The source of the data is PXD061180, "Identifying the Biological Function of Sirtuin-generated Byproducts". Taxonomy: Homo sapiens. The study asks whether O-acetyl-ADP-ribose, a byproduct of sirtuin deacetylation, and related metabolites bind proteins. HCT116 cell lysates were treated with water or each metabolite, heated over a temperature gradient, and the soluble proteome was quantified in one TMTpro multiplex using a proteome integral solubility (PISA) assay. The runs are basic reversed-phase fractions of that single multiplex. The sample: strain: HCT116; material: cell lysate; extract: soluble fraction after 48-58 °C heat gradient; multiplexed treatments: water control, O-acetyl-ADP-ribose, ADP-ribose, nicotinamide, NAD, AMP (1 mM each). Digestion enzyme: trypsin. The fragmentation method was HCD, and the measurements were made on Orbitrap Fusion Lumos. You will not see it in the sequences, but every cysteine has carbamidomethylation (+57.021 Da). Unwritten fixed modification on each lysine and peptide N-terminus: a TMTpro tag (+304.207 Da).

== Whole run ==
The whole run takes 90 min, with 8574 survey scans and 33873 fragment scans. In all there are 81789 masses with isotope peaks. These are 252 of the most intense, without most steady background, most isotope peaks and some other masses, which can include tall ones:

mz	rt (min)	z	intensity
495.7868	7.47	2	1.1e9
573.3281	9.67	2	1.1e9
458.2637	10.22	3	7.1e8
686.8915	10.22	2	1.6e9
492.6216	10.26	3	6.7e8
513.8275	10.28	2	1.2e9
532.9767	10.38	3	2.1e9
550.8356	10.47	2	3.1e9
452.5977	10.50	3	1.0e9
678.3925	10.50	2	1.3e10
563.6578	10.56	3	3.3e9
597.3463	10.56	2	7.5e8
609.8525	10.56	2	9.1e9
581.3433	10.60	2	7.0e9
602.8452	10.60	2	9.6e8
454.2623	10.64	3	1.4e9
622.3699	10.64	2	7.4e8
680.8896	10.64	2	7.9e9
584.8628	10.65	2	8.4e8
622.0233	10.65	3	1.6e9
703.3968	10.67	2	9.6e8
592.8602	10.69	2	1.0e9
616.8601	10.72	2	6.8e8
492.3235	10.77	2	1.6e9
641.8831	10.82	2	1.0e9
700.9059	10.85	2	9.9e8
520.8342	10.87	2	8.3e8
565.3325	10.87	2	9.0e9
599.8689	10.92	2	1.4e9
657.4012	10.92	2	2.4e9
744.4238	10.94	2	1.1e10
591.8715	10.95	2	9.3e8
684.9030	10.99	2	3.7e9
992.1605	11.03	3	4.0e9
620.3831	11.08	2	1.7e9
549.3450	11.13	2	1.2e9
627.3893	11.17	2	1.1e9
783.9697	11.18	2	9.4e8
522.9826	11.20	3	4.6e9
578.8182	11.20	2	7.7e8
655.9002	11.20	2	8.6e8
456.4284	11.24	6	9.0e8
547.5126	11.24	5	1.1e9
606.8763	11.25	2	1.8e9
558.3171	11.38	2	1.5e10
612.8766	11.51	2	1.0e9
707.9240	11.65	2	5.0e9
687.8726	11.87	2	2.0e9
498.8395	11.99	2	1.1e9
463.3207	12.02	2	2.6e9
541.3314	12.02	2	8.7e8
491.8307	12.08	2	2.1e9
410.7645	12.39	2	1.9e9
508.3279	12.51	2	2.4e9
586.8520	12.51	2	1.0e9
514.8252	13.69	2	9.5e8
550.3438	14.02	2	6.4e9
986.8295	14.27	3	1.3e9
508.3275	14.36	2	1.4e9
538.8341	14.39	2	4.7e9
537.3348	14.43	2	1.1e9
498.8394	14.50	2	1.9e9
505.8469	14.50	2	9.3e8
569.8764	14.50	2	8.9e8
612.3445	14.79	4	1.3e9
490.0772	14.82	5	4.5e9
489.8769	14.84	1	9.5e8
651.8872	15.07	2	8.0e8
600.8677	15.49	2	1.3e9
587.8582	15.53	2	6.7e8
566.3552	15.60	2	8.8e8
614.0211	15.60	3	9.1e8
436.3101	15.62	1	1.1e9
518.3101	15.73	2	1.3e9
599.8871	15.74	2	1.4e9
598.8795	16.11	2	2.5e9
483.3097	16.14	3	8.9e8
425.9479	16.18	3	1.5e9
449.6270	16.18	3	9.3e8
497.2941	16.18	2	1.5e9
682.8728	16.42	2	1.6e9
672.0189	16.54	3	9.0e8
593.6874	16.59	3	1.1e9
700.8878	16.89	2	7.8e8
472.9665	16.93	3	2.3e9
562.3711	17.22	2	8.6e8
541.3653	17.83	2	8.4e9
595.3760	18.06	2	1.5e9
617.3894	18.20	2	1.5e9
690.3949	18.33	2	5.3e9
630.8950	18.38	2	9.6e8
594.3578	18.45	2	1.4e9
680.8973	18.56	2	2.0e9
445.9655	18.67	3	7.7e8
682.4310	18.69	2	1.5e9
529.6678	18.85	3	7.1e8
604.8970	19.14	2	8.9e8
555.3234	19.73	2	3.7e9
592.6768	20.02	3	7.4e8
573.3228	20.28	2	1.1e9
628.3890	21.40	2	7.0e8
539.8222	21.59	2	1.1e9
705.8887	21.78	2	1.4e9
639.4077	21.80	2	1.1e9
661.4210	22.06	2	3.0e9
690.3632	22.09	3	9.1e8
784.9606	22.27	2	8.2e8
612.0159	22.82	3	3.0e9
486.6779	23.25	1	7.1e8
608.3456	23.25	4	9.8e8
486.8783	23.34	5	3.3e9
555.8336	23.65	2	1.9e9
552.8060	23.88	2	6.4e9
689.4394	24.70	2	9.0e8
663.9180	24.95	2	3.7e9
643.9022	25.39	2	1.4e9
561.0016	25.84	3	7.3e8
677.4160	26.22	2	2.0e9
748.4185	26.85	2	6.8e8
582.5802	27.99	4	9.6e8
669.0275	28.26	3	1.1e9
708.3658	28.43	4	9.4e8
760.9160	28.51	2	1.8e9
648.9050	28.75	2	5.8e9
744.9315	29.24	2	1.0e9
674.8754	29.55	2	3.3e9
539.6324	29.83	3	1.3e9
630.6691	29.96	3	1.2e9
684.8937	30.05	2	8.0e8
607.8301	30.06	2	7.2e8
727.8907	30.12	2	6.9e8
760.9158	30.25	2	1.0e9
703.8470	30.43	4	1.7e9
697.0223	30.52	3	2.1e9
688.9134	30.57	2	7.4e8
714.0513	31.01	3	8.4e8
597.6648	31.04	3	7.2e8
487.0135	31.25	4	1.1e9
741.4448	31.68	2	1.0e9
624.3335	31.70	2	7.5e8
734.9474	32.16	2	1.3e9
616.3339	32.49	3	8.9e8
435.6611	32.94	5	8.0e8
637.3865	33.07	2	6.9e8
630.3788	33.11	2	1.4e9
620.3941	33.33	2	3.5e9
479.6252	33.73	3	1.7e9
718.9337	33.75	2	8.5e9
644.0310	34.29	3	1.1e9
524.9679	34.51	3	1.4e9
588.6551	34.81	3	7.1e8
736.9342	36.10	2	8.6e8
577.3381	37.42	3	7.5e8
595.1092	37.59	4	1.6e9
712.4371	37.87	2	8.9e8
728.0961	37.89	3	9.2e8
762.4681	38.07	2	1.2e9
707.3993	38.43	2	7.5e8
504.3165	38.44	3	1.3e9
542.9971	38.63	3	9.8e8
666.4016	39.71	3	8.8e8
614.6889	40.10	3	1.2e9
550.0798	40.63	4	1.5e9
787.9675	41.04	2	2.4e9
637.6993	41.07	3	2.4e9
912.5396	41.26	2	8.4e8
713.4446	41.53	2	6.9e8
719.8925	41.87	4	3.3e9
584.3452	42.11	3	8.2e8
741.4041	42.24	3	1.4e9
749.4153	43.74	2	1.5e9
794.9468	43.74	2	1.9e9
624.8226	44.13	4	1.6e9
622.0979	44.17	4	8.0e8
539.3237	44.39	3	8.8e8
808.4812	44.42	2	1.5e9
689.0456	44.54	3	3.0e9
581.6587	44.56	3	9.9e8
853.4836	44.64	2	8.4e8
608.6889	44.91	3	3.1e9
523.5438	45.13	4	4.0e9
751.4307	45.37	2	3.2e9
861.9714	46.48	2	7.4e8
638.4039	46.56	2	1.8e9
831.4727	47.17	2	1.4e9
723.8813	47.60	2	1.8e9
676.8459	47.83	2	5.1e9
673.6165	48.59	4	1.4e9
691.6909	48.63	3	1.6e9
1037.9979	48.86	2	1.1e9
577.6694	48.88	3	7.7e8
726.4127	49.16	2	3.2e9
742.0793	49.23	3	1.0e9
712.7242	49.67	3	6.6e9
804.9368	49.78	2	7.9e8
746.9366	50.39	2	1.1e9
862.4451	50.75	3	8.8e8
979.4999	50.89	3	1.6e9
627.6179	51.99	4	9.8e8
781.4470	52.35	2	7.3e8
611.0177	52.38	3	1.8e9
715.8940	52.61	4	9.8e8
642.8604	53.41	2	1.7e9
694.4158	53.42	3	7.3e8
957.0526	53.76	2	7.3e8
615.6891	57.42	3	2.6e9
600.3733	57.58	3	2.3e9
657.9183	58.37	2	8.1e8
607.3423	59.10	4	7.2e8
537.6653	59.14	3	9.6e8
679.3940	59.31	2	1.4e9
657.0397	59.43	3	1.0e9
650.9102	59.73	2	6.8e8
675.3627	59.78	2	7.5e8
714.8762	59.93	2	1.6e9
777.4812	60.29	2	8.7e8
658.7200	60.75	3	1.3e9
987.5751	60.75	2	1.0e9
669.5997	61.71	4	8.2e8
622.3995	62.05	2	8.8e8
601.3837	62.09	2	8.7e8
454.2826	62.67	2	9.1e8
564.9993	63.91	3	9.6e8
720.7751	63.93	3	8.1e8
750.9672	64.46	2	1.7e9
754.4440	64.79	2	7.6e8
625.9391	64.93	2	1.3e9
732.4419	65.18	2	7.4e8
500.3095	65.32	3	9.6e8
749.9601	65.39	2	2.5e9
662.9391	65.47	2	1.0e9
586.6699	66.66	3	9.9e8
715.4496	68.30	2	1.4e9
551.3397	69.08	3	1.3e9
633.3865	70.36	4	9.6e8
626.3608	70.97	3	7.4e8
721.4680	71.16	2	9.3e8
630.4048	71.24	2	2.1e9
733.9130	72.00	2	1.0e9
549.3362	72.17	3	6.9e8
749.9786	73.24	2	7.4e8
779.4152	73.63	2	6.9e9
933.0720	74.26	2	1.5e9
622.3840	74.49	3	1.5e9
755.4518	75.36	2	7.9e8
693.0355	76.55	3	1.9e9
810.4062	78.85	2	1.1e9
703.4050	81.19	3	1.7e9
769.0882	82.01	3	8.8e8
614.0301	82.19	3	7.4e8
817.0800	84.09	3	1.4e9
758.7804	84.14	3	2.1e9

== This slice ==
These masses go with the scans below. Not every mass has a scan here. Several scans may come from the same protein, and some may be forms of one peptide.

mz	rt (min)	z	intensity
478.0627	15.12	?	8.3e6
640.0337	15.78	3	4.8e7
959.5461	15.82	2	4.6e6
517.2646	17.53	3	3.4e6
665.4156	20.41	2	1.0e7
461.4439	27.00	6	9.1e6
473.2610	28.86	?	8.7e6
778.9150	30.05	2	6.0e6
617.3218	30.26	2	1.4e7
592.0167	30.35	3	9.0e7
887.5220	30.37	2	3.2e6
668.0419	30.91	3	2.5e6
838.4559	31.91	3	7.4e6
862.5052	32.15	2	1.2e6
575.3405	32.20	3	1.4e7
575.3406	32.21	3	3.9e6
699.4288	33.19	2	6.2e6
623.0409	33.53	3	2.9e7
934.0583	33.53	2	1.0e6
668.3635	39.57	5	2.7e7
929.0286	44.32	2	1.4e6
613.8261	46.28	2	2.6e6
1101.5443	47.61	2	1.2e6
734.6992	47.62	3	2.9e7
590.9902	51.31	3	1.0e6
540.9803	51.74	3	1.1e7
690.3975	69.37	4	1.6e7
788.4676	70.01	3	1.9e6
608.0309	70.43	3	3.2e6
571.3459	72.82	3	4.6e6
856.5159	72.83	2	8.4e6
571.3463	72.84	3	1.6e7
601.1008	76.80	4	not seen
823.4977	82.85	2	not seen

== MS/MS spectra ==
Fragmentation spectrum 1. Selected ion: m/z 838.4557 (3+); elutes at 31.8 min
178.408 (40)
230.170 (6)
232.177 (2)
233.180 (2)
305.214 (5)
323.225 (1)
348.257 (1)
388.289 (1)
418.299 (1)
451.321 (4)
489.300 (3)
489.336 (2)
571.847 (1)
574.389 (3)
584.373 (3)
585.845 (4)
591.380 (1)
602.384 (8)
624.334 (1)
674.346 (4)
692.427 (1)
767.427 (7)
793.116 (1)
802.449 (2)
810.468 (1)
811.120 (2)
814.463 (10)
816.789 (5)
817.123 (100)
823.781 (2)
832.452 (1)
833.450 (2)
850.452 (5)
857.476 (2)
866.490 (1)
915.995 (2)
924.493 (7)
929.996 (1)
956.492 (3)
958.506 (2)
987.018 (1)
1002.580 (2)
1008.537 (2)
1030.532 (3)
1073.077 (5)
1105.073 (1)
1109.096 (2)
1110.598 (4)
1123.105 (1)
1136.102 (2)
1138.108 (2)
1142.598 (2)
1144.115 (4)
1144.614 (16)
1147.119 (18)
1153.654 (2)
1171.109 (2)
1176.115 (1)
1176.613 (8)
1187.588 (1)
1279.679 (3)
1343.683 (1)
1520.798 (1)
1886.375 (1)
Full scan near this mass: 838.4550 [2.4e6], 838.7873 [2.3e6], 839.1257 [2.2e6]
Best match: PSLPDLSRPNTTSSTGM(ox)K
Est. probability: 85%
Interpreted peaks:
m/z 817.123: precursor-CH4SO+++
m/z 814.463: b5
m/z 602.384: b3
m/z 924.493: y15-CH4SO++
m/z 305.214: tag ion
m/z 850.452: y13++
m/z 451.321: y1
m/z 585.845: b8++
m/z 956.492: y15++
m/z 489.300: b2
m/z 574.389: a3
m/z 1279.679: y10-CH4SO
m/z 584.373: b3-H2O
m/z 1153.654: b8-NH3
m/z 958.506: b16++
m/z 1343.683: y10
m/z 692.427: y4-CH4SO
m/z 929.996: b15++
m/z 591.380: y3-CH4SO
m/z 866.490: y6-CH4SO
m/z 832.452: precursor-H2O+++

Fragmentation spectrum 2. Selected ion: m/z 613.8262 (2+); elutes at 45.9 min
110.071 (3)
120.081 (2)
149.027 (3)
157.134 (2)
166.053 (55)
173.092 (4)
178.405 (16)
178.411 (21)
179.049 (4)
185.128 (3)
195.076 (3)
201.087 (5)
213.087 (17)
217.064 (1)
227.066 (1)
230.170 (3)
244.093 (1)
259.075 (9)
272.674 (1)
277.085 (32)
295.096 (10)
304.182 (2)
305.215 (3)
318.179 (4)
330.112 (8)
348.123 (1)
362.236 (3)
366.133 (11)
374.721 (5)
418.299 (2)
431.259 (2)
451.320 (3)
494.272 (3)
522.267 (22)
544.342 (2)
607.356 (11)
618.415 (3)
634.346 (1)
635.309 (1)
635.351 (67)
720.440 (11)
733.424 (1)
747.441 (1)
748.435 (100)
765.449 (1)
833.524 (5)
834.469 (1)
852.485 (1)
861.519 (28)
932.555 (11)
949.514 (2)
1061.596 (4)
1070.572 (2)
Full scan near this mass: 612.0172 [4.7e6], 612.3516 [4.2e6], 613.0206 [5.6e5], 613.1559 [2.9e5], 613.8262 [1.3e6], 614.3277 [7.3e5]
Best match: GCLLIAEM(ox)
Est. probability: 99%
Interpreted peaks:
m/z 748.435: b4
m/z 635.351: b3
m/z 166.053: y1
m/z 277.085: y2-H2O
m/z 861.519: b5
m/z 522.267: b2
m/z 932.555: b6
m/z 607.356: a3
m/z 366.133: y3
m/z 720.440: a4
m/z 295.096: y2
m/z 201.087: int AE
m/z 833.524: a5
m/z 1061.596: b7
m/z 173.092: int AE-CO
m/z 362.236: b1
m/z 185.128: int IA
m/z 494.272: a2
m/z 305.215: tag ion
m/z 157.134: int IA-CO
m/z 348.123: y3-H2O

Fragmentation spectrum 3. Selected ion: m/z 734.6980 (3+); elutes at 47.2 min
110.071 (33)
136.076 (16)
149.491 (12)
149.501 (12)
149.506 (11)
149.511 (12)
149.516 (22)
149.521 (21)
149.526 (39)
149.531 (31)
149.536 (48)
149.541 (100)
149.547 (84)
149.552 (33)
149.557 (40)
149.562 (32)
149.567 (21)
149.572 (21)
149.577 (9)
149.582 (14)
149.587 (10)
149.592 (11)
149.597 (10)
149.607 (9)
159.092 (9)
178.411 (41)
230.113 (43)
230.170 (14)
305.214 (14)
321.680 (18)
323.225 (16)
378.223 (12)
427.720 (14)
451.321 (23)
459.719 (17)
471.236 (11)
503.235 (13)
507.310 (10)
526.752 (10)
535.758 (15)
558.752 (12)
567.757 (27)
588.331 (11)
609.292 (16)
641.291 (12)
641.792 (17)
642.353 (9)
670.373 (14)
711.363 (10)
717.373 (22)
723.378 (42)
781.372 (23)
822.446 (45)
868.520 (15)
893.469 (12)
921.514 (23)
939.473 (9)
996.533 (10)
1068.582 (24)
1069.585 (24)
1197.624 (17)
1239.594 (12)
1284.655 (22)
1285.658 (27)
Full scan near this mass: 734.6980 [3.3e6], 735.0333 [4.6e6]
Best match: M(ox)AEEHSEFVVGFISGSR
Est. probability: 90%
Interpreted peaks:
m/z 822.446: y8
m/z 723.378: y7
m/z 110.071: imm H
m/z 1285.658: y12 13C
m/z 567.757: b7++
m/z 1069.585: y10 13C
m/z 1068.582: y10
m/z 921.514: y9
m/z 781.372: b4
m/z 717.373: b4-CH4SO
m/z 1284.655: y12
m/z 459.719: b5++
m/z 641.792: b8++ 13C
m/z 1197.624: y11
m/z 305.214: tag ion
m/z 503.235: b6++
m/z 558.752: b7-H2O++
m/z 641.291: b8++
m/z 588.331: b3-CH4SO
m/z 711.363: y13++

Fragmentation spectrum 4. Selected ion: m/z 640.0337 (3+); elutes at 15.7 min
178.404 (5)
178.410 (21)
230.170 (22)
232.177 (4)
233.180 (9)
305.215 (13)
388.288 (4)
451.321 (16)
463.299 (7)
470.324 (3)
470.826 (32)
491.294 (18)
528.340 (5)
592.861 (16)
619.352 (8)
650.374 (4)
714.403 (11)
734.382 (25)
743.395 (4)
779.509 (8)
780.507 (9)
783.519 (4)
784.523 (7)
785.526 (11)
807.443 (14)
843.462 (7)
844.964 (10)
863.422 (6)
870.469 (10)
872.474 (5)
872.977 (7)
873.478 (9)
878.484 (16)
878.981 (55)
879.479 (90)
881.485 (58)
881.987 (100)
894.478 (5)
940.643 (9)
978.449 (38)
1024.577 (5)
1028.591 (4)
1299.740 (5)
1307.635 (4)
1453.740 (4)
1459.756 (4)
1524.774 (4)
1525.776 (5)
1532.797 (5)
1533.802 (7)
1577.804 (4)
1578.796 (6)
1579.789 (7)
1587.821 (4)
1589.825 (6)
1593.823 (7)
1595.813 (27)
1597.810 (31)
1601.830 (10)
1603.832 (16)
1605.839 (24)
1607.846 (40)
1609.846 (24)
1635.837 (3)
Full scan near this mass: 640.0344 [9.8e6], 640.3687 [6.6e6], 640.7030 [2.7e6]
Best match: WQDEDGKK
Est. probability: 99%
Interpreted peaks:
m/z 978.449: b5
m/z 470.826: y3++
m/z 734.382: b3
m/z 491.294: b1
m/z 451.321: y1
m/z 592.861: y5++
m/z 305.215: tag ion
m/z 714.403: y7++
m/z 940.643: y3
m/z 619.352: b2
m/z 463.299: a1
m/z 863.422: b4
m/z 1299.740: y6
m/z 528.340: y4++
m/z 650.374: y6++

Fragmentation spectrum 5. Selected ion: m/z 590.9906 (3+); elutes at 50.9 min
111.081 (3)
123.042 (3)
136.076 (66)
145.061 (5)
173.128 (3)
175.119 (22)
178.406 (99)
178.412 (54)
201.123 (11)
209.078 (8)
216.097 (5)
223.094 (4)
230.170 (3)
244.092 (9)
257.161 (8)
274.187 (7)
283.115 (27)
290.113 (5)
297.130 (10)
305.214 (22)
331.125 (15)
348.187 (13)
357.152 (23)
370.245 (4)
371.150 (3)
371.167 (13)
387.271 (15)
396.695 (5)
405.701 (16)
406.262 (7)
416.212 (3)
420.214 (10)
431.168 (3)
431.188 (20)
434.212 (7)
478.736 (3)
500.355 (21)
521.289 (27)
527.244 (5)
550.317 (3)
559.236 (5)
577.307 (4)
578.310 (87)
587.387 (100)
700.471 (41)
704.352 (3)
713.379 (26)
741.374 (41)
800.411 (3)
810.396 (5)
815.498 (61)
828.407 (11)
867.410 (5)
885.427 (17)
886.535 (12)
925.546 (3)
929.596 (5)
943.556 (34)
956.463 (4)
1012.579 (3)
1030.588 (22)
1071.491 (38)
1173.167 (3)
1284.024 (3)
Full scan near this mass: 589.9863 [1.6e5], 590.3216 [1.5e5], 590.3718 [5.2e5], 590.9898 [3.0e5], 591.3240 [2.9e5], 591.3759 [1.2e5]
Best match: TDGYSGADISIIVR
Est. probability: 99%
Interpreted peaks:
m/z 587.387: y5
m/z 578.310: b3
m/z 136.076: imm Y
m/z 815.498: y7
m/z 700.471: y6
m/z 741.374: b4
m/z 1071.491: b8
m/z 943.556: y9
m/z 521.289: b2
m/z 713.379: a4
m/z 305.214: tag ion
m/z 1030.588: y10
m/z 175.119: y1
m/z 500.355: y4
m/z 885.427: b6
m/z 387.271: y3
m/z 331.125: int SGAD
m/z 886.535: y8
m/z 201.123: int IS
m/z 828.407: b5
m/z 244.092: int GAD
m/z 257.161: y2-NH3
m/z 406.262: b1
m/z 274.187: y2
m/z 145.061: int SG
m/z 867.410: b6-H2O
m/z 810.396: b5-H2O
m/z 216.097: int SGA
m/z 956.463: b7
m/z 370.245: y3-NH3
m/z 800.411: a5
m/z 1012.579: y10-H2O
m/z 173.128: int IS-CO
m/z 550.317: a3
m/z 925.546: y9-H2O

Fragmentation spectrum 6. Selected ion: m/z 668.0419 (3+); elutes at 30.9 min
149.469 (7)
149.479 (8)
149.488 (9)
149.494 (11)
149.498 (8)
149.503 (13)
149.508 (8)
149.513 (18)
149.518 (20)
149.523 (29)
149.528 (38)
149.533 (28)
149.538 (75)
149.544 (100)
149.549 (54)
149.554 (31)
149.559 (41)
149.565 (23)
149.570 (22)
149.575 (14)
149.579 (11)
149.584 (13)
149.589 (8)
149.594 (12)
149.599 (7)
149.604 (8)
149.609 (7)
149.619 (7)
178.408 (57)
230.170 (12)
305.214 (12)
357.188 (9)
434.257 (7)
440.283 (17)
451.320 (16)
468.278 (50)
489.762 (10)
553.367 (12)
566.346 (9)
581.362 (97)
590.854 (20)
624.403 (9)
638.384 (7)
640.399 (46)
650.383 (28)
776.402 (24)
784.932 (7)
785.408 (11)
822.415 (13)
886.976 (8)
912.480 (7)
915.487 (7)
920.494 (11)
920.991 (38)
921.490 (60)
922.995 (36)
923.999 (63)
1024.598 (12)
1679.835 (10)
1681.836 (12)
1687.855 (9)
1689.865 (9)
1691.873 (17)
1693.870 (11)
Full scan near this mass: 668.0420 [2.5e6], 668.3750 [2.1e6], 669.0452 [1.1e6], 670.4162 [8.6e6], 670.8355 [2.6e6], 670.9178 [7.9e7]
Best match: ESSVDRPTFLDK
Est. probability: 90%
Interpreted peaks:
m/z 776.402: b11++
m/z 590.854: y7++
m/z 451.320: y1
m/z 822.415: b5
m/z 1024.598: y6
m/z 305.214: tag ion
m/z 489.762: b6++
m/z 566.346: y2
m/z 784.932: y11++
m/z 434.257: b1

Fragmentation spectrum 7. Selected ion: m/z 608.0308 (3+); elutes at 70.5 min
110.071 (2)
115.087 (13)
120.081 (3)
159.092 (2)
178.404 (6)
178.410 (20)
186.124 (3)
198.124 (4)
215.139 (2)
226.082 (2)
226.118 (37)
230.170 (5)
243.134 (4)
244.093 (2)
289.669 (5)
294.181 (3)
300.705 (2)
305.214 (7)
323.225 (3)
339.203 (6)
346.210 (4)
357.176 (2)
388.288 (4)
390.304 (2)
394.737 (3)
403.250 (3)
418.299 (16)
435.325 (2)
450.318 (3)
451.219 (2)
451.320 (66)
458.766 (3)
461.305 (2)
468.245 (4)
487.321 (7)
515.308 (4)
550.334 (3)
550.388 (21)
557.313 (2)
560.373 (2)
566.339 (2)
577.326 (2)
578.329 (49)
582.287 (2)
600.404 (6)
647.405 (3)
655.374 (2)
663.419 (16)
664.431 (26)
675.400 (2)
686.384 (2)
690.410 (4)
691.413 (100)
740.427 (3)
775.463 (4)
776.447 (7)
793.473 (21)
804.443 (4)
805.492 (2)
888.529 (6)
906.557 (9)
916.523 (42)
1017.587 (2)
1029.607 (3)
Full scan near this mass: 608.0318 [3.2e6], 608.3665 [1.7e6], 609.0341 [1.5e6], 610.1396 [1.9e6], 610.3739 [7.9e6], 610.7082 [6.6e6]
Best match: LCLPQIENVK
Est. probability: 99%
Interpreted peaks:
m/z 691.413: b3
m/z 451.320: y1
m/z 578.329: b2
m/z 916.523: b5
m/z 226.118: int PQ
m/z 664.431: y3
m/z 550.388: y2
m/z 793.473: y4
m/z 663.419: a3
m/z 418.299: b1
m/z 906.557: y5
m/z 305.214: tag ion
m/z 776.447: y4-NH3
m/z 339.203: int LPQ
m/z 888.529: a5
m/z 775.463: y4-H2O
m/z 468.245: int PQIE
m/z 198.124: int PQ-CO
m/z 243.134: int IE
m/z 647.405: y3-NH3
m/z 550.334: a2
m/z 1029.607: b6
m/z 215.139: int IE-CO
m/z 357.176: int IEN
m/z 566.339: y7++
m/z 226.082: int EN-H2O
m/z 244.093: int EN
m/z 390.304: a1
m/z 582.287: int PQIEN
m/z 1017.587: y6-NH3

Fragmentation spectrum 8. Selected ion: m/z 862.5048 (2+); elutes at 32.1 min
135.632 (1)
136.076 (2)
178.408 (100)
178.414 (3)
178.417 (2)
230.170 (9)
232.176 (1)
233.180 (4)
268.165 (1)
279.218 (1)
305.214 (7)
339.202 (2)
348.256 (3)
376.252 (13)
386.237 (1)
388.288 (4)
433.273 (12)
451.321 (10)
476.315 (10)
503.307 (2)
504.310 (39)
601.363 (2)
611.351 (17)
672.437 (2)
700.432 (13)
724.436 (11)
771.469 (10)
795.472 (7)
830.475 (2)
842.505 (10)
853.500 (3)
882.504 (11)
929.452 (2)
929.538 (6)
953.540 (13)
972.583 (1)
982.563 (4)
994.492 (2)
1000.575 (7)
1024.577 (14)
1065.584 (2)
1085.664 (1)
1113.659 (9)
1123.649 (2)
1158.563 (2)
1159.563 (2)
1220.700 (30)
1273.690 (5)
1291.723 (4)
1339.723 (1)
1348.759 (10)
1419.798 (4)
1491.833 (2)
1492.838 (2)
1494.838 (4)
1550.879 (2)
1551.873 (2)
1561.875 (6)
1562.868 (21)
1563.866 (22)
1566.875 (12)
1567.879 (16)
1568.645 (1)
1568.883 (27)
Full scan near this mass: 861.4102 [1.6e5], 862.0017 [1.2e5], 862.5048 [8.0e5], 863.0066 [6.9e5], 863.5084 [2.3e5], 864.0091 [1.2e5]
Best match: AGAPVAASALCK
Est. probability: 99%
Interpreted peaks:
m/z 504.310: b3
m/z 1220.700: y9
m/z 611.351: y2
m/z 1024.577: y7
m/z 376.252: b1
m/z 953.540: y6
m/z 700.432: b5
m/z 433.273: b2
m/z 882.504: y5
m/z 724.436: y3
m/z 451.321: y1
m/z 842.505: b7
m/z 476.315: a3
m/z 771.469: b6
m/z 1348.759: y11
m/z 1113.659: b10
m/z 795.472: y4
m/z 305.214: tag ion
m/z 1000.575: b9
m/z 929.538: b8
m/z 1273.690: b11
m/z 982.563: b9-H2O
m/z 348.256: a1
m/z 853.500: precursor-H2O++
m/z 339.202: int APVA
m/z 672.437: a5
m/z 1123.649: y8
m/z 601.363: b4
m/z 972.583: a9
m/z 1085.664: a10
m/z 268.165: int APV

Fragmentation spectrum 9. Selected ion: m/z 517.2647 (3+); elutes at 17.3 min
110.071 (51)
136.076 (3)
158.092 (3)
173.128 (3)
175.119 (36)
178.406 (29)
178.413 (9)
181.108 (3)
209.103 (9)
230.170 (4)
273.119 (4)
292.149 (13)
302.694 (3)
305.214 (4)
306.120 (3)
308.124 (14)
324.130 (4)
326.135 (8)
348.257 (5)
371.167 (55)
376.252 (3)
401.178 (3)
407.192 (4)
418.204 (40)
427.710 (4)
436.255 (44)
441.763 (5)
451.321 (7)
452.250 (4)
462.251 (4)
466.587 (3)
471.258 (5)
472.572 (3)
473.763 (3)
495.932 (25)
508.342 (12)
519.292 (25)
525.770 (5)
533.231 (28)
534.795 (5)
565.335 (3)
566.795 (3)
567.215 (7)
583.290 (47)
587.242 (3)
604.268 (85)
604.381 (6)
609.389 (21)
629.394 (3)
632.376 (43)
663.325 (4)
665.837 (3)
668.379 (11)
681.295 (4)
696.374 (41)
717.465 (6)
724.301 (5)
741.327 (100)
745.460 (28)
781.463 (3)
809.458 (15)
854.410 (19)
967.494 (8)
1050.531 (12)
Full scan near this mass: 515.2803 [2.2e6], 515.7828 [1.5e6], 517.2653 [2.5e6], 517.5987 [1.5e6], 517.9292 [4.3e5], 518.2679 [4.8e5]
Best match: MM(ox)LIHADQDR
Est. probability: 90%
Runners-up: M(ox)MLIHADQDR, 5%
Interpreted peaks (best match):
m/z 741.327: y6
m/z 604.268: y5
m/z 371.167: y6++
m/z 110.071: imm H
m/z 583.290: b2
m/z 436.255: b1
m/z 632.376: b3-CH4SO
m/z 696.374: b3
m/z 418.204: y3
m/z 175.119: y1
m/z 533.231: y4
m/z 745.460: b4-CH4SO
m/z 519.292: b2-CH4SO
m/z 495.932: precursor-CH4SO+++
m/z 854.410: y7
m/z 809.458: b4
m/z 1050.531: y9-CH4SO
m/z 668.379: a3
m/z 209.103: int HA
m/z 967.494: y8
m/z 724.301: y6-NH3
m/z 427.710: y7++
m/z 324.130: int HAD
m/z 305.214: tag ion
m/z 273.119: y2-NH3
m/z 587.242: y5-NH3
m/z 401.178: y3-NH3
m/z 566.795: b7++
m/z 158.092: y1-NH3
m/z 181.108: int HA-CO
m/z 781.463: a4
m/z 473.763: b5++

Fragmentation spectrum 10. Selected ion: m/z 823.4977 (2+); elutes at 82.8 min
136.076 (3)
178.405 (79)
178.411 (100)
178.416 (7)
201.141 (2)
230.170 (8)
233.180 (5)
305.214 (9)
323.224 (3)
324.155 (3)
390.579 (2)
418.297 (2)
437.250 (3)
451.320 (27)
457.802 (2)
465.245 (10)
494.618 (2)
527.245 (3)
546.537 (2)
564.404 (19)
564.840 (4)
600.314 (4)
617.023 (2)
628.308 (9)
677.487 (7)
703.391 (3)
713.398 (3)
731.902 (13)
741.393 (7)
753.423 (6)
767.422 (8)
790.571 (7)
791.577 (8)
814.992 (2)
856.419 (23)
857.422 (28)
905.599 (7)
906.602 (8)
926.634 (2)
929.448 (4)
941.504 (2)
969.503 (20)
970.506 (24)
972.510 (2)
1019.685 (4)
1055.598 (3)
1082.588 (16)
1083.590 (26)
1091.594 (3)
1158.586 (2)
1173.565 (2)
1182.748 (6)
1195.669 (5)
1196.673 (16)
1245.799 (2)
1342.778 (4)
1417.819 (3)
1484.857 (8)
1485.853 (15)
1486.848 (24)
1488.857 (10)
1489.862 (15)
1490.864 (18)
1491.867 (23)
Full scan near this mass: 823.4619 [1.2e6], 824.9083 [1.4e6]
Best match: CYIDLIIK
Est. probability: 99%
Interpreted peaks:
m/z 451.320: y1
m/z 970.506: b5 13C
m/z 856.419: b4
m/z 969.503: b5
m/z 564.404: y2
m/z 1082.588: b6
m/z 465.245: b1
m/z 628.308: b2
m/z 305.214: tag ion
m/z 906.602: y5 13C
m/z 790.571: y4
m/z 741.393: b3
m/z 905.599: y5
m/z 677.487: y3
m/z 1195.669: b7
m/z 600.314: a2
m/z 136.076: imm Y
m/z 437.250: a1
m/z 713.398: a3
m/z 941.504: a5

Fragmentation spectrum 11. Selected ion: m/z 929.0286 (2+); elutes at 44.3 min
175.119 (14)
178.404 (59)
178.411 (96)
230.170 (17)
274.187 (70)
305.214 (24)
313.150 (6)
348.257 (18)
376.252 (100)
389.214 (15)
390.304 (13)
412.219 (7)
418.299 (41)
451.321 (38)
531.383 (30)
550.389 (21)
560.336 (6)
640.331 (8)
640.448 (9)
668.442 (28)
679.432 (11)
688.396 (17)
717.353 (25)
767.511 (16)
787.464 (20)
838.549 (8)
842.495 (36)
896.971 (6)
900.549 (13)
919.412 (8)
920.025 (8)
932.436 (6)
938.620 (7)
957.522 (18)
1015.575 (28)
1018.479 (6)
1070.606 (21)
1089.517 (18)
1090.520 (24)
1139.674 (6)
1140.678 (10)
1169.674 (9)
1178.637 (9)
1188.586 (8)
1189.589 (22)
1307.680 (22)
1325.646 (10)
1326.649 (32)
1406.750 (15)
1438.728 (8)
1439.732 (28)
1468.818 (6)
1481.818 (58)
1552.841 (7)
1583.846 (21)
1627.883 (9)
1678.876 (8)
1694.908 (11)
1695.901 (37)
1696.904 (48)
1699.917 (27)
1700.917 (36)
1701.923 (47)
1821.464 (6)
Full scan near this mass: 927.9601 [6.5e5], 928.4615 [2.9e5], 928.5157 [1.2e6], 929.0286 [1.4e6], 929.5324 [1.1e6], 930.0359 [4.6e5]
Best match: APSGAVLDYEVK
Est. probability: 90%
Interpreted peaks:
m/z 376.252: b1
m/z 1481.818: y11
m/z 451.321: y1
m/z 842.495: y4
m/z 1015.575: b8
m/z 305.214: tag ion
m/z 1307.680: b10
m/z 1070.606: y6
m/z 550.389: y2
m/z 787.464: b6
m/z 957.522: y5
m/z 348.257: a1
m/z 688.396: b5
m/z 1406.750: b11
m/z 900.549: b7
m/z 679.432: y3
m/z 1178.637: b9
m/z 1169.674: y7
m/z 920.025: precursor-H2O++
m/z 412.219: int PSGAV
m/z 560.336: b3
m/z 313.150: int PSGA

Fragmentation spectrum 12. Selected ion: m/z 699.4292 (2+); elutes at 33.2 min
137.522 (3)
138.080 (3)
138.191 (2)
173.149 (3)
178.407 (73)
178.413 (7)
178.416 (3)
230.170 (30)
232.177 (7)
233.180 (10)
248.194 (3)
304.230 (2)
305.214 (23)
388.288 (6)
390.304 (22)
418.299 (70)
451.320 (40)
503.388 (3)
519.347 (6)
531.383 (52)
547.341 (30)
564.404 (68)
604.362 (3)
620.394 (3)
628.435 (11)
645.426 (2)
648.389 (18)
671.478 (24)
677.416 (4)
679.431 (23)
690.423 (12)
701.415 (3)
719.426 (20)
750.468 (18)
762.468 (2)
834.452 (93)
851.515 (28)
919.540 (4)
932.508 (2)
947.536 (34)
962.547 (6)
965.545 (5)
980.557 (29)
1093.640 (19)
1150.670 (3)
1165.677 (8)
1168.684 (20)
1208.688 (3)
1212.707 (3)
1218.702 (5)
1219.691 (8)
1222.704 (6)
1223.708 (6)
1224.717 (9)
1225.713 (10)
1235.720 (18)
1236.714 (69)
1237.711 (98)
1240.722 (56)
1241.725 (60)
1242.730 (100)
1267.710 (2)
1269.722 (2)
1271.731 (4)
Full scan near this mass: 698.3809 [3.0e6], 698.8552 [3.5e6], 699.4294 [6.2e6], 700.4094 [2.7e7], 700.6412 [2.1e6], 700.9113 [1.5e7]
Best match: LETADLK
Est. probability: 99%
Interpreted peaks:
m/z 834.452: b5
m/z 418.299: b1
m/z 564.404: y2
m/z 451.320: y1
m/z 947.536: b6
m/z 547.341: b2
m/z 980.557: y6
m/z 851.515: y5
m/z 305.214: tag ion
m/z 679.431: y3
m/z 390.304: a1
m/z 719.426: b4
m/z 750.468: y4
m/z 648.389: b3
m/z 690.423: precursor-H2O++
m/z 962.547: y6-H2O
m/z 519.347: a2
m/z 919.540: a6
m/z 620.394: a3
m/z 701.415: b4-H2O

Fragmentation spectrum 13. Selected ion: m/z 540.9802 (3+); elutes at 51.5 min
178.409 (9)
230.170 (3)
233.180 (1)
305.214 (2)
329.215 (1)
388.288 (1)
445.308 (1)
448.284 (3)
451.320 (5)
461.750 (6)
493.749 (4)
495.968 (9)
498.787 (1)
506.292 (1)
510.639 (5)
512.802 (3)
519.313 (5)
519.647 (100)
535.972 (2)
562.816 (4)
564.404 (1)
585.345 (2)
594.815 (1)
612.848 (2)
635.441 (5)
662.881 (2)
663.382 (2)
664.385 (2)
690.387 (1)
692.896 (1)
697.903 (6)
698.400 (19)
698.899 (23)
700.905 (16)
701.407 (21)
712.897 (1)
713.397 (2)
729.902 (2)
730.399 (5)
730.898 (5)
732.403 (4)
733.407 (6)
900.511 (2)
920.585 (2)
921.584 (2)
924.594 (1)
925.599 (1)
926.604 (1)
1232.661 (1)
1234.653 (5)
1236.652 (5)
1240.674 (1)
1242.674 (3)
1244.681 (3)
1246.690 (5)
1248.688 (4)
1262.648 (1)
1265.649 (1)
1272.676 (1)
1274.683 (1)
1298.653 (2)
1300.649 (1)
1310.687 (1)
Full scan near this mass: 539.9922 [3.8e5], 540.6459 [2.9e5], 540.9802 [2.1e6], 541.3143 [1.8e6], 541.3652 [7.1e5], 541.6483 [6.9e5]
Best match: M(ox)NVLADALK with a sodium ion in place of a proton (+21.982 Da) (unlocalised)
Est. probability: 40%
Interpreted peaks:
m/z 519.647: precursor-CH4SO+++
m/z 519.313: y7-H2O++
m/z 635.441: y3
m/z 451.320: y1
m/z 585.345: y8++
m/z 305.214: tag ion
m/z 564.404: y2

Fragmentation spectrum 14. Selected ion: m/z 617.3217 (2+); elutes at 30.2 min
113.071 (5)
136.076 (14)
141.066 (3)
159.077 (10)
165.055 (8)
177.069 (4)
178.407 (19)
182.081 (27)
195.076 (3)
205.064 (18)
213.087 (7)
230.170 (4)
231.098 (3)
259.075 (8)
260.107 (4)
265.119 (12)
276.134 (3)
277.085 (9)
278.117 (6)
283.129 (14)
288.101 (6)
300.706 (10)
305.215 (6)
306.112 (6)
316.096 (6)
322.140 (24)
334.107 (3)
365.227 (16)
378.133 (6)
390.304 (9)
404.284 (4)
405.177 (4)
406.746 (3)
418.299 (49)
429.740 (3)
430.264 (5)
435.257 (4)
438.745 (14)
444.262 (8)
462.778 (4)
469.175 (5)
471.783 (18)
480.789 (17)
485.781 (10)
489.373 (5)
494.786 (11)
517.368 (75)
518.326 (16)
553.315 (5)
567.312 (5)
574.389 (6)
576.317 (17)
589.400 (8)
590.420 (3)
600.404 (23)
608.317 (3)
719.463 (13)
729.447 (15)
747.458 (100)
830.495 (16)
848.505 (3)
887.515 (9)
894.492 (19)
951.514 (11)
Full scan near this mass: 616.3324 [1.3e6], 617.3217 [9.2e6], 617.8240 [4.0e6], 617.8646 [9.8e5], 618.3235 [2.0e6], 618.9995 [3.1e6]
Best match: LVTEM(ox)GTY
Est. probability: 99%
Interpreted peaks:
m/z 747.458: b4
m/z 517.368: b2
m/z 418.299: b1
m/z 182.081: y1
m/z 322.140: y3-H2O
m/z 600.404: b3-H2O
m/z 894.492: b5
m/z 205.064: int M(ox)G
m/z 830.495: b5-CH4SO
m/z 729.447: b4-H2O
m/z 283.129: y2
m/z 136.076: imm Y
m/z 719.463: a4
m/z 265.119: y2-H2O
m/z 951.514: b6
m/z 159.077: int GT
m/z 390.304: a1
m/z 277.085: int EM(ox)
m/z 887.515: b6-CH4SO
m/z 259.075: int EM(ox)-H2O
m/z 213.087: int TE-H2O
m/z 306.112: int M(ox)GT
m/z 378.133: int TEM(ox)
m/z 316.096: int EM(ox)G-H2O
m/z 288.101: int M(ox)GT-H2O
m/z 305.215: tag ion
m/z 489.373: a2
m/z 469.175: y4-H2O
m/z 177.069: int M(ox)G-CO
m/z 590.420: a3
m/z 231.098: int TE
m/z 141.066: int GT-H2O
m/z 334.107: int EM(ox)G
m/z 608.317: precursor-H2O++

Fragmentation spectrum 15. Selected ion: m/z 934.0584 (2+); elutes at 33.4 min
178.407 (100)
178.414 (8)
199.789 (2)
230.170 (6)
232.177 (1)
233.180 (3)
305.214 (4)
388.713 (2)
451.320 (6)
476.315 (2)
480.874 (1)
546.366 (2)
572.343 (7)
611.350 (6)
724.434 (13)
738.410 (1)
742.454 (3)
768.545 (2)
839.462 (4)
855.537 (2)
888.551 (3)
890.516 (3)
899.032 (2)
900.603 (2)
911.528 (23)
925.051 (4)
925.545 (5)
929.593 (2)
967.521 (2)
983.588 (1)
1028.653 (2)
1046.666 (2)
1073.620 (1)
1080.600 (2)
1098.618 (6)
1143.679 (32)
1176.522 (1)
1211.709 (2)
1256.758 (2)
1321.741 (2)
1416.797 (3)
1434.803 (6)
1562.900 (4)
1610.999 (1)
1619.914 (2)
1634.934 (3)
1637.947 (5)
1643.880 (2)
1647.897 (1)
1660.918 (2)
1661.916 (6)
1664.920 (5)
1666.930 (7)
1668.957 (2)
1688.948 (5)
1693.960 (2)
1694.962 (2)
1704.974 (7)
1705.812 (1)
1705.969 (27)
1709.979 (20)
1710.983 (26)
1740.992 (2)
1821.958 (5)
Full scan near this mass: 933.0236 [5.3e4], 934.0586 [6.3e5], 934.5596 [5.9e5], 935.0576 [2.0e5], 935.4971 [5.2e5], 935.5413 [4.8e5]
Best match: GR(me2)GALLQDICK
Est. probability: 90%
Interpreted peaks:
m/z 1143.679: b8
m/z 724.434: y3
m/z 572.343: b8++
m/z 451.320: y1
m/z 611.350: y2
m/z 925.545: precursor-NH3++
m/z 925.051: precursor-H2O++
m/z 839.462: y4
m/z 305.214: tag ion
m/z 1416.797: b10
m/z 967.521: y5
m/z 1321.741: y9
m/z 1080.600: y6
m/z 1256.758: b9
m/z 1028.653: b7
m/z 900.603: b6
m/z 546.366: b2

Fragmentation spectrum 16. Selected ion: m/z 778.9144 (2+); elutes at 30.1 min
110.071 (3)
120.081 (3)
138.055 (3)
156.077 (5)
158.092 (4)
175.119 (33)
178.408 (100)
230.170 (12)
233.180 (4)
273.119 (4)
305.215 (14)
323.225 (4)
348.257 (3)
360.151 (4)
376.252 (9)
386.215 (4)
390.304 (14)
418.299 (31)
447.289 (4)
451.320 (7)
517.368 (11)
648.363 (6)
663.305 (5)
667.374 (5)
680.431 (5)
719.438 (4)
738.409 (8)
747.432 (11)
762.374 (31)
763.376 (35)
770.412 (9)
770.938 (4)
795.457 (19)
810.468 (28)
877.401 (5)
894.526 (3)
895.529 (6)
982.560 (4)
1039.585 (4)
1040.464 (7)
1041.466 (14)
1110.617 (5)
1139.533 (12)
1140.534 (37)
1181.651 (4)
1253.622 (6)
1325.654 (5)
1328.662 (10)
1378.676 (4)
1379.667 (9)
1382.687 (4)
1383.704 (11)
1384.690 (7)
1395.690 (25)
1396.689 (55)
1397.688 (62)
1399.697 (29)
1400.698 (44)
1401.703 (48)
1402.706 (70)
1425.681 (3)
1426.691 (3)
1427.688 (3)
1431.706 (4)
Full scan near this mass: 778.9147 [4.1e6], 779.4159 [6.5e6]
Best match: IVYDVSGAASDR
Est. probability: 99%
Interpreted peaks:
m/z 175.119: y1
m/z 418.299: b1
m/z 762.374: y8
m/z 795.457: b4
m/z 390.304: a1
m/z 305.215: tag ion
m/z 1139.533: y11
m/z 517.368: b2
m/z 1040.464: y10
m/z 680.431: b3
m/z 877.401: y9
m/z 663.305: y7
m/z 360.151: y3-NH3
m/z 273.119: y2-NH3
m/z 158.092: y1-NH3
m/z 894.526: b5

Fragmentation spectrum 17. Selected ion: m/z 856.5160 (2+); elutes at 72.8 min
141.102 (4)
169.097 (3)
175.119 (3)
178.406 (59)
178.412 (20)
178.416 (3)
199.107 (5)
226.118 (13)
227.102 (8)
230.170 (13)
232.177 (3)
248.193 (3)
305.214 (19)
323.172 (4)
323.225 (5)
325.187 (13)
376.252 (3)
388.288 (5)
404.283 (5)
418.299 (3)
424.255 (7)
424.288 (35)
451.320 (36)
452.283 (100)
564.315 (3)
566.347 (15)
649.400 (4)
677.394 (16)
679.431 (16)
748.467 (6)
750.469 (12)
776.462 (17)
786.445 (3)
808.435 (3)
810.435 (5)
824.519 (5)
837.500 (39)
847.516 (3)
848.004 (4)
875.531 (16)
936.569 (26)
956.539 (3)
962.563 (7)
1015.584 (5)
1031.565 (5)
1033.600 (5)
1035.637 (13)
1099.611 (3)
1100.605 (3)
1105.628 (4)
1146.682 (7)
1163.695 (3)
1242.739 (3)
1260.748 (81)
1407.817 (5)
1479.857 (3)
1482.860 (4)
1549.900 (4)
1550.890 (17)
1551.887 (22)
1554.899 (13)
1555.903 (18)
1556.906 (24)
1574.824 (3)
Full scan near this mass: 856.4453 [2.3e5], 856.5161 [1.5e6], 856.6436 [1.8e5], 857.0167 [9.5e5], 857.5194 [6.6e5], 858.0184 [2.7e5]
Best match: FPQVVSALDK
Est. probability: 99%
Interpreted peaks:
m/z 452.283: b1
m/z 1260.748: y9
m/z 837.500: y5
m/z 451.320: y1
m/z 424.288: a1
m/z 936.569: y6
m/z 305.214: tag ion
m/z 776.462: b4
m/z 875.531: b5
m/z 677.394: b3
m/z 679.431: y3
m/z 566.347: y2
m/z 1035.637: y7
m/z 226.118: int PQ
m/z 325.187: int PQV
m/z 750.469: y4
m/z 424.255: int PQVV
m/z 962.563: b6
m/z 1146.682: b8
m/z 748.467: a4
m/z 1033.600: b7
m/z 1015.584: b7-H2O
m/z 848.004: precursor-NH3++
m/z 649.400: a3
m/z 847.516: precursor-H2O++
m/z 1242.739: y9-H2O
m/z 1163.695: y8

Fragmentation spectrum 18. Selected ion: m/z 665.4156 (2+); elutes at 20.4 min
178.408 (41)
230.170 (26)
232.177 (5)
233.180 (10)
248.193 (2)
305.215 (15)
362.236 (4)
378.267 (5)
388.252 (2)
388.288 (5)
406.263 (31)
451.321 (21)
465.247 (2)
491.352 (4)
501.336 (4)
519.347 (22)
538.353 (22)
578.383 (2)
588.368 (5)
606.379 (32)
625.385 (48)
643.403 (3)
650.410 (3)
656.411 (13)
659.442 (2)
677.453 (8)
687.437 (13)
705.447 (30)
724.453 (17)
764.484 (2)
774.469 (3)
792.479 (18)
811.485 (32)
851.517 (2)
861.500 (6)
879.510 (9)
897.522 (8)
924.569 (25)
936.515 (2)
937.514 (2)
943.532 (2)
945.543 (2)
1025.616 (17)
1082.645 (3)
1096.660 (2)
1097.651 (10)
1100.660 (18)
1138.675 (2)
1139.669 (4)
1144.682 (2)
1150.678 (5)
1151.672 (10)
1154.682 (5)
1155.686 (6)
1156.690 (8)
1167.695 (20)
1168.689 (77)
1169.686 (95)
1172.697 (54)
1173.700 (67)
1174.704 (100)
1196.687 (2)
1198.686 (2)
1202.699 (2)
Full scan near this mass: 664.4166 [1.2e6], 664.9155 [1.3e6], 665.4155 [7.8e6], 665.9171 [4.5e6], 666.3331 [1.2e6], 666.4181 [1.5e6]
Best match: TLSVSSK
Est. probability: 99%
Interpreted peaks:
m/z 625.385: y3
m/z 811.485: y5
m/z 606.379: b3
m/z 406.263: b1
m/z 705.447: b4
m/z 924.569: y6
m/z 519.347: b2
m/z 538.353: y2
m/z 451.321: y1
m/z 792.479: b5
m/z 724.453: y4
m/z 305.215: tag ion
m/z 687.437: b4-H2O
m/z 656.411: precursor-H2O++
m/z 879.510: b6
m/z 677.453: a4
m/z 861.500: b6-H2O
m/z 378.267: a1
m/z 588.368: b3-H2O
m/z 491.352: a2
m/z 501.336: b2-H2O
m/z 774.469: b5-H2O
m/z 764.484: a5
m/z 578.383: a3
m/z 851.517: a6

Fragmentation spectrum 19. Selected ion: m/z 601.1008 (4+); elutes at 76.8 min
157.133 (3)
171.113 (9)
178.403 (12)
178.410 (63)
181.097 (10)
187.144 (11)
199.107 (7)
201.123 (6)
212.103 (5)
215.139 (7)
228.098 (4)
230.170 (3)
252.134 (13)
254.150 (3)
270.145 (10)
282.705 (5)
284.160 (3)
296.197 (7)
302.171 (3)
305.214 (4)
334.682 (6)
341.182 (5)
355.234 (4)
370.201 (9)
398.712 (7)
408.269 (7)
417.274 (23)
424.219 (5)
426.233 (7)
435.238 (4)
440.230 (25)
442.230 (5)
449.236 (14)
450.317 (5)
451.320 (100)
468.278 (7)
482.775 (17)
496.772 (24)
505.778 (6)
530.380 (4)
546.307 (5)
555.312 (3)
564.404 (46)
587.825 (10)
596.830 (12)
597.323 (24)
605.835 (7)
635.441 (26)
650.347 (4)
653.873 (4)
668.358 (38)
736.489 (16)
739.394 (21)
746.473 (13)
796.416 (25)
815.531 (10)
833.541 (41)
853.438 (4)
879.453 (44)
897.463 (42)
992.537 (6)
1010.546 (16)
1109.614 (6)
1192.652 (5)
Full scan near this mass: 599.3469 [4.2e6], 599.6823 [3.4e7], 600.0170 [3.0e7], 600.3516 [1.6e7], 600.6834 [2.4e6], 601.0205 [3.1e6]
Best match: YEAAGTLVTLSSAPTAIK
Est. probability: 99%
Interpreted peaks:
m/z 451.320: y1
m/z 564.404: y2
m/z 879.453: b6-H2O
m/z 897.463: b6
m/z 833.541: y5
m/z 668.358: b3
m/z 635.441: y3
m/z 796.416: b5
m/z 597.323: b2
m/z 417.274: y5++
m/z 739.394: b4
m/z 1010.546: b7
m/z 736.489: y4
m/z 252.134: int APT-H2O
m/z 187.144: int TL-CO
m/z 270.145: int APT
m/z 181.097: int PT-H2O
m/z 815.531: y5-H2O
m/z 171.113: int PT-CO
m/z 199.107: int PT
m/z 408.269: y5-H2O++
m/z 215.139: int TL
m/z 468.278: b1
m/z 1109.614: b8
m/z 201.123: int VT
m/z 992.537: b7-H2O
m/z 341.182: int APTA
m/z 282.705: y2++
m/z 1192.652: b9-H2O
m/z 305.214: tag ion
m/z 650.347: b3-H2O
m/z 302.171: int TLS
m/z 284.160: int TLS-H2O

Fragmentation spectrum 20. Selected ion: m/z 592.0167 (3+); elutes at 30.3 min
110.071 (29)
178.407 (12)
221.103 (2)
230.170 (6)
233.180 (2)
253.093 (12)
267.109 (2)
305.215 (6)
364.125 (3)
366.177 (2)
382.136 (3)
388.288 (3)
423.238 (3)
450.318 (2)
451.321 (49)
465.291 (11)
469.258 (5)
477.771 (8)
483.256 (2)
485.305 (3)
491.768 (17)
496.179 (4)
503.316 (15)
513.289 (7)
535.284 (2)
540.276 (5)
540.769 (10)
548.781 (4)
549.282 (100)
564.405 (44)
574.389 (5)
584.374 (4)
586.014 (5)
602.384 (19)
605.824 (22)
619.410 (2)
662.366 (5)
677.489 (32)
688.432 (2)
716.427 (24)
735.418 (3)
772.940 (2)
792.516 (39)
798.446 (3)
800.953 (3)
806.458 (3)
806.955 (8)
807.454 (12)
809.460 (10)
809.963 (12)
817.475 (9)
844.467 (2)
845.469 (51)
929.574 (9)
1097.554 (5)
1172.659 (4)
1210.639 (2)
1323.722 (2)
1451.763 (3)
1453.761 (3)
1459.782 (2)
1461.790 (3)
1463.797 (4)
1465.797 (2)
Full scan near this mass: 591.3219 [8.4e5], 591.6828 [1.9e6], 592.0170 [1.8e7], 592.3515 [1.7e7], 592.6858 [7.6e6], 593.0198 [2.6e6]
Best match: PTVNEHDLLK
Est. probability: 99%
Interpreted peaks:
m/z 549.282: b7++
m/z 845.469: b5
m/z 451.321: y1
m/z 564.405: y2
m/z 792.516: y4
m/z 677.489: y3
m/z 110.071: imm H
m/z 716.427: b4
m/z 605.824: b8++
m/z 602.384: b3
m/z 491.768: b6++
m/z 503.316: b2
m/z 253.093: int HD
m/z 465.291: y5++
m/z 540.769: b7-NH3++
m/z 817.475: a5
m/z 929.574: y5
m/z 305.215: tag ion
m/z 540.276: b7-H2O++
m/z 586.014: precursor-H2O+++
m/z 574.389: a3
m/z 662.366: b9++
m/z 1097.554: b7
m/z 584.374: b3-H2O
m/z 1172.659: y7
m/z 496.179: int NEHD
m/z 485.305: b2-H2O
m/z 382.136: int EHD
m/z 364.125: int EHD-H2O
m/z 267.109: int EH
m/z 366.177: int HDL
m/z 1323.722: b9
m/z 1210.639: b8
m/z 483.256: b6-NH3++
m/z 688.432: a4

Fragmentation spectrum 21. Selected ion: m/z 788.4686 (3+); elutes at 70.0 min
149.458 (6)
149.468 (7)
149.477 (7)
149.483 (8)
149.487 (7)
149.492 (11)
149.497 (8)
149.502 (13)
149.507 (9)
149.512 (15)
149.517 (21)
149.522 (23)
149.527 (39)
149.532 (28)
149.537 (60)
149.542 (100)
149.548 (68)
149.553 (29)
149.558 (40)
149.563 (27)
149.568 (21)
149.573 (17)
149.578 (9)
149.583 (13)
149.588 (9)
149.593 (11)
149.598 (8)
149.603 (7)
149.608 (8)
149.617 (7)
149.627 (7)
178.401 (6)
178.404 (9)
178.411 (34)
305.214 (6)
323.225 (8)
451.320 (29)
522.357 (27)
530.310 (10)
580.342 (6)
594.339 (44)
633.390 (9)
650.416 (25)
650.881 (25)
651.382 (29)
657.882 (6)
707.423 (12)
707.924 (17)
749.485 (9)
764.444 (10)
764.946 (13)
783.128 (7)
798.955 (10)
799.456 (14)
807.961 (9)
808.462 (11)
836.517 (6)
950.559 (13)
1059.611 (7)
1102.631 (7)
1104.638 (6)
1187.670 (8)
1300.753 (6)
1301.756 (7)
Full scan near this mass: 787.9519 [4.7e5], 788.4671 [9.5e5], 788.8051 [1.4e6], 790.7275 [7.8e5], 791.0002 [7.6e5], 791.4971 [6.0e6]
Best match: REEQIVQLLNSVQAK
Est. probability: 99%
Interpreted peaks:
m/z 594.339: b7++
m/z 451.320: y1
m/z 651.382: b8++ 13C
m/z 522.357: y2
m/z 650.416: y3
m/z 650.881: b8++
m/z 707.924: b9++ 13C
m/z 799.456: b11-H2O++ 13C
m/z 950.559: y6
m/z 764.946: b10++ 13C
m/z 707.423: b9++
m/z 808.462: b11++ 13C
m/z 530.310: b6++
m/z 764.444: b10++
m/z 798.955: b11-H2O++
m/z 749.485: y4
m/z 633.390: y3-NH3
m/z 807.961: b11++
m/z 1187.670: b7
m/z 1059.611: b6
m/z 1301.756: b8 13C
m/z 836.517: y5
m/z 305.214: tag ion
m/z 1300.753: b8

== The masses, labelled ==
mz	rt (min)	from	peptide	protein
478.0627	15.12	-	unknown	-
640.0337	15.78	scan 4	WQDEDGKK	RPL3
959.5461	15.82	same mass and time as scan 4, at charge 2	WQDEDGKK	RPL3
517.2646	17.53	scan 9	MM(ox)LIHADQDR (site uncertain)	COPB1
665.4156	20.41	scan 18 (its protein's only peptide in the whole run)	TLSVSSK	PELP1 (rests on one peptide)
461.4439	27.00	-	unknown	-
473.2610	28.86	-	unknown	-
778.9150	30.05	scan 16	IVYDVSGAASDR	COPB1
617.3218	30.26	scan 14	LVTEM(ox)GTY	COPB1
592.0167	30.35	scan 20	PTVNEHDLLK	VPS4B
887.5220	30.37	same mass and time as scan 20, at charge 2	PTVNEHDLLK	VPS4B
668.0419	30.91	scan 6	ESSVDRPTFLDK	TNRC6C
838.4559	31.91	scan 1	PSLPDLSRPNTTSSTGM(ox)K	WIPF2
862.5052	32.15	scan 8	AGAPVAASALCK	TNRC6C
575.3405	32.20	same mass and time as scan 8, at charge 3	AGAPVAASALCK	TNRC6C
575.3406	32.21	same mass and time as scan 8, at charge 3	AGAPVAASALCK	TNRC6C
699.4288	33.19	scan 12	LETADLK	EPHB4
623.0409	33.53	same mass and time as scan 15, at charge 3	GR(me2)GALLQDICK	WIPF2
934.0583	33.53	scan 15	GR(me2)GALLQDICK	WIPF2
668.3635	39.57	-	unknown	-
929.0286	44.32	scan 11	APSGAVLDYEVK	EPHB4
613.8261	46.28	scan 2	GCLLIAEM(ox)	UMPS
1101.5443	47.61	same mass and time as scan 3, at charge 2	M(ox)AEEHSEFVVGFISGSR	UMPS
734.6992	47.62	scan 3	M(ox)AEEHSEFVVGFISGSR	UMPS
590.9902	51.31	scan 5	TDGYSGADISIIVR	VPS4B
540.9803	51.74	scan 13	M(ox)NVLADALK with a sodium ion in place of a proton (+21.982 Da); the site is not settled (only a guess)	RPS15A, if the peptide is right
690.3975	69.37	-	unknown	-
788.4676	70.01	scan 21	REEQIVQLLNSVQAK	DHX36
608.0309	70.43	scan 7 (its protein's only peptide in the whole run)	LCLPQIENVK	TNFRSF1A (rests on one peptide)
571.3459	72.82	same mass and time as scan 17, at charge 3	FPQVVSALDK	EPHB4
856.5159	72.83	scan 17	FPQVVSALDK	EPHB4
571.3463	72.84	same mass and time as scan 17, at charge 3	FPQVVSALDK	EPHB4
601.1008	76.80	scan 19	YEAAGTLVTLSSAPTAIK	COPB1
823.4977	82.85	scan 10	CYIDLIIK	COPB1

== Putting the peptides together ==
- Scans 1 and 15: 2 peptides of WAS/WASL-interacting protein family member 2 (WIPF2, Q8TF74). These scans cover residues 36-46 and 154-171 of its 440 residues.
- Scans 2 and 3: 2 peptides of Uridine 5'-monophosphate synthase (UMPS, P11172). These scans cover residues 364-371 and 389-405 of its 480 residues.
- Scans 5 and 20: 2 peptides of Vacuolar protein sorting-associated protein 4B (VPS4B, O75351). These scans cover residues 333-346 and 423-432 of its 444 residues.
- Scans 6 and 8: 2 peptides of Trinucleotide repeat-containing gene 6C protein (TNRC6C, Q9HCJ0). These scans cover residues 1065-1076 and 1216-1227 of its 1936 residues.
- Scans 9, 10, 14, 16 and 19: 5 peptides of Coatomer subunit beta (COPB1, P53618). These scans cover residues 195-204, 262-279, 284-291, 514-521 and 803-814 of its 953 residues.
- Scans 11, 12 and 17: 3 peptides of Ephrin type-B receptor 4 (EPHB4, P54760). These scans cover residues 25-31, 459-470 and 867-876 of its 987 residues.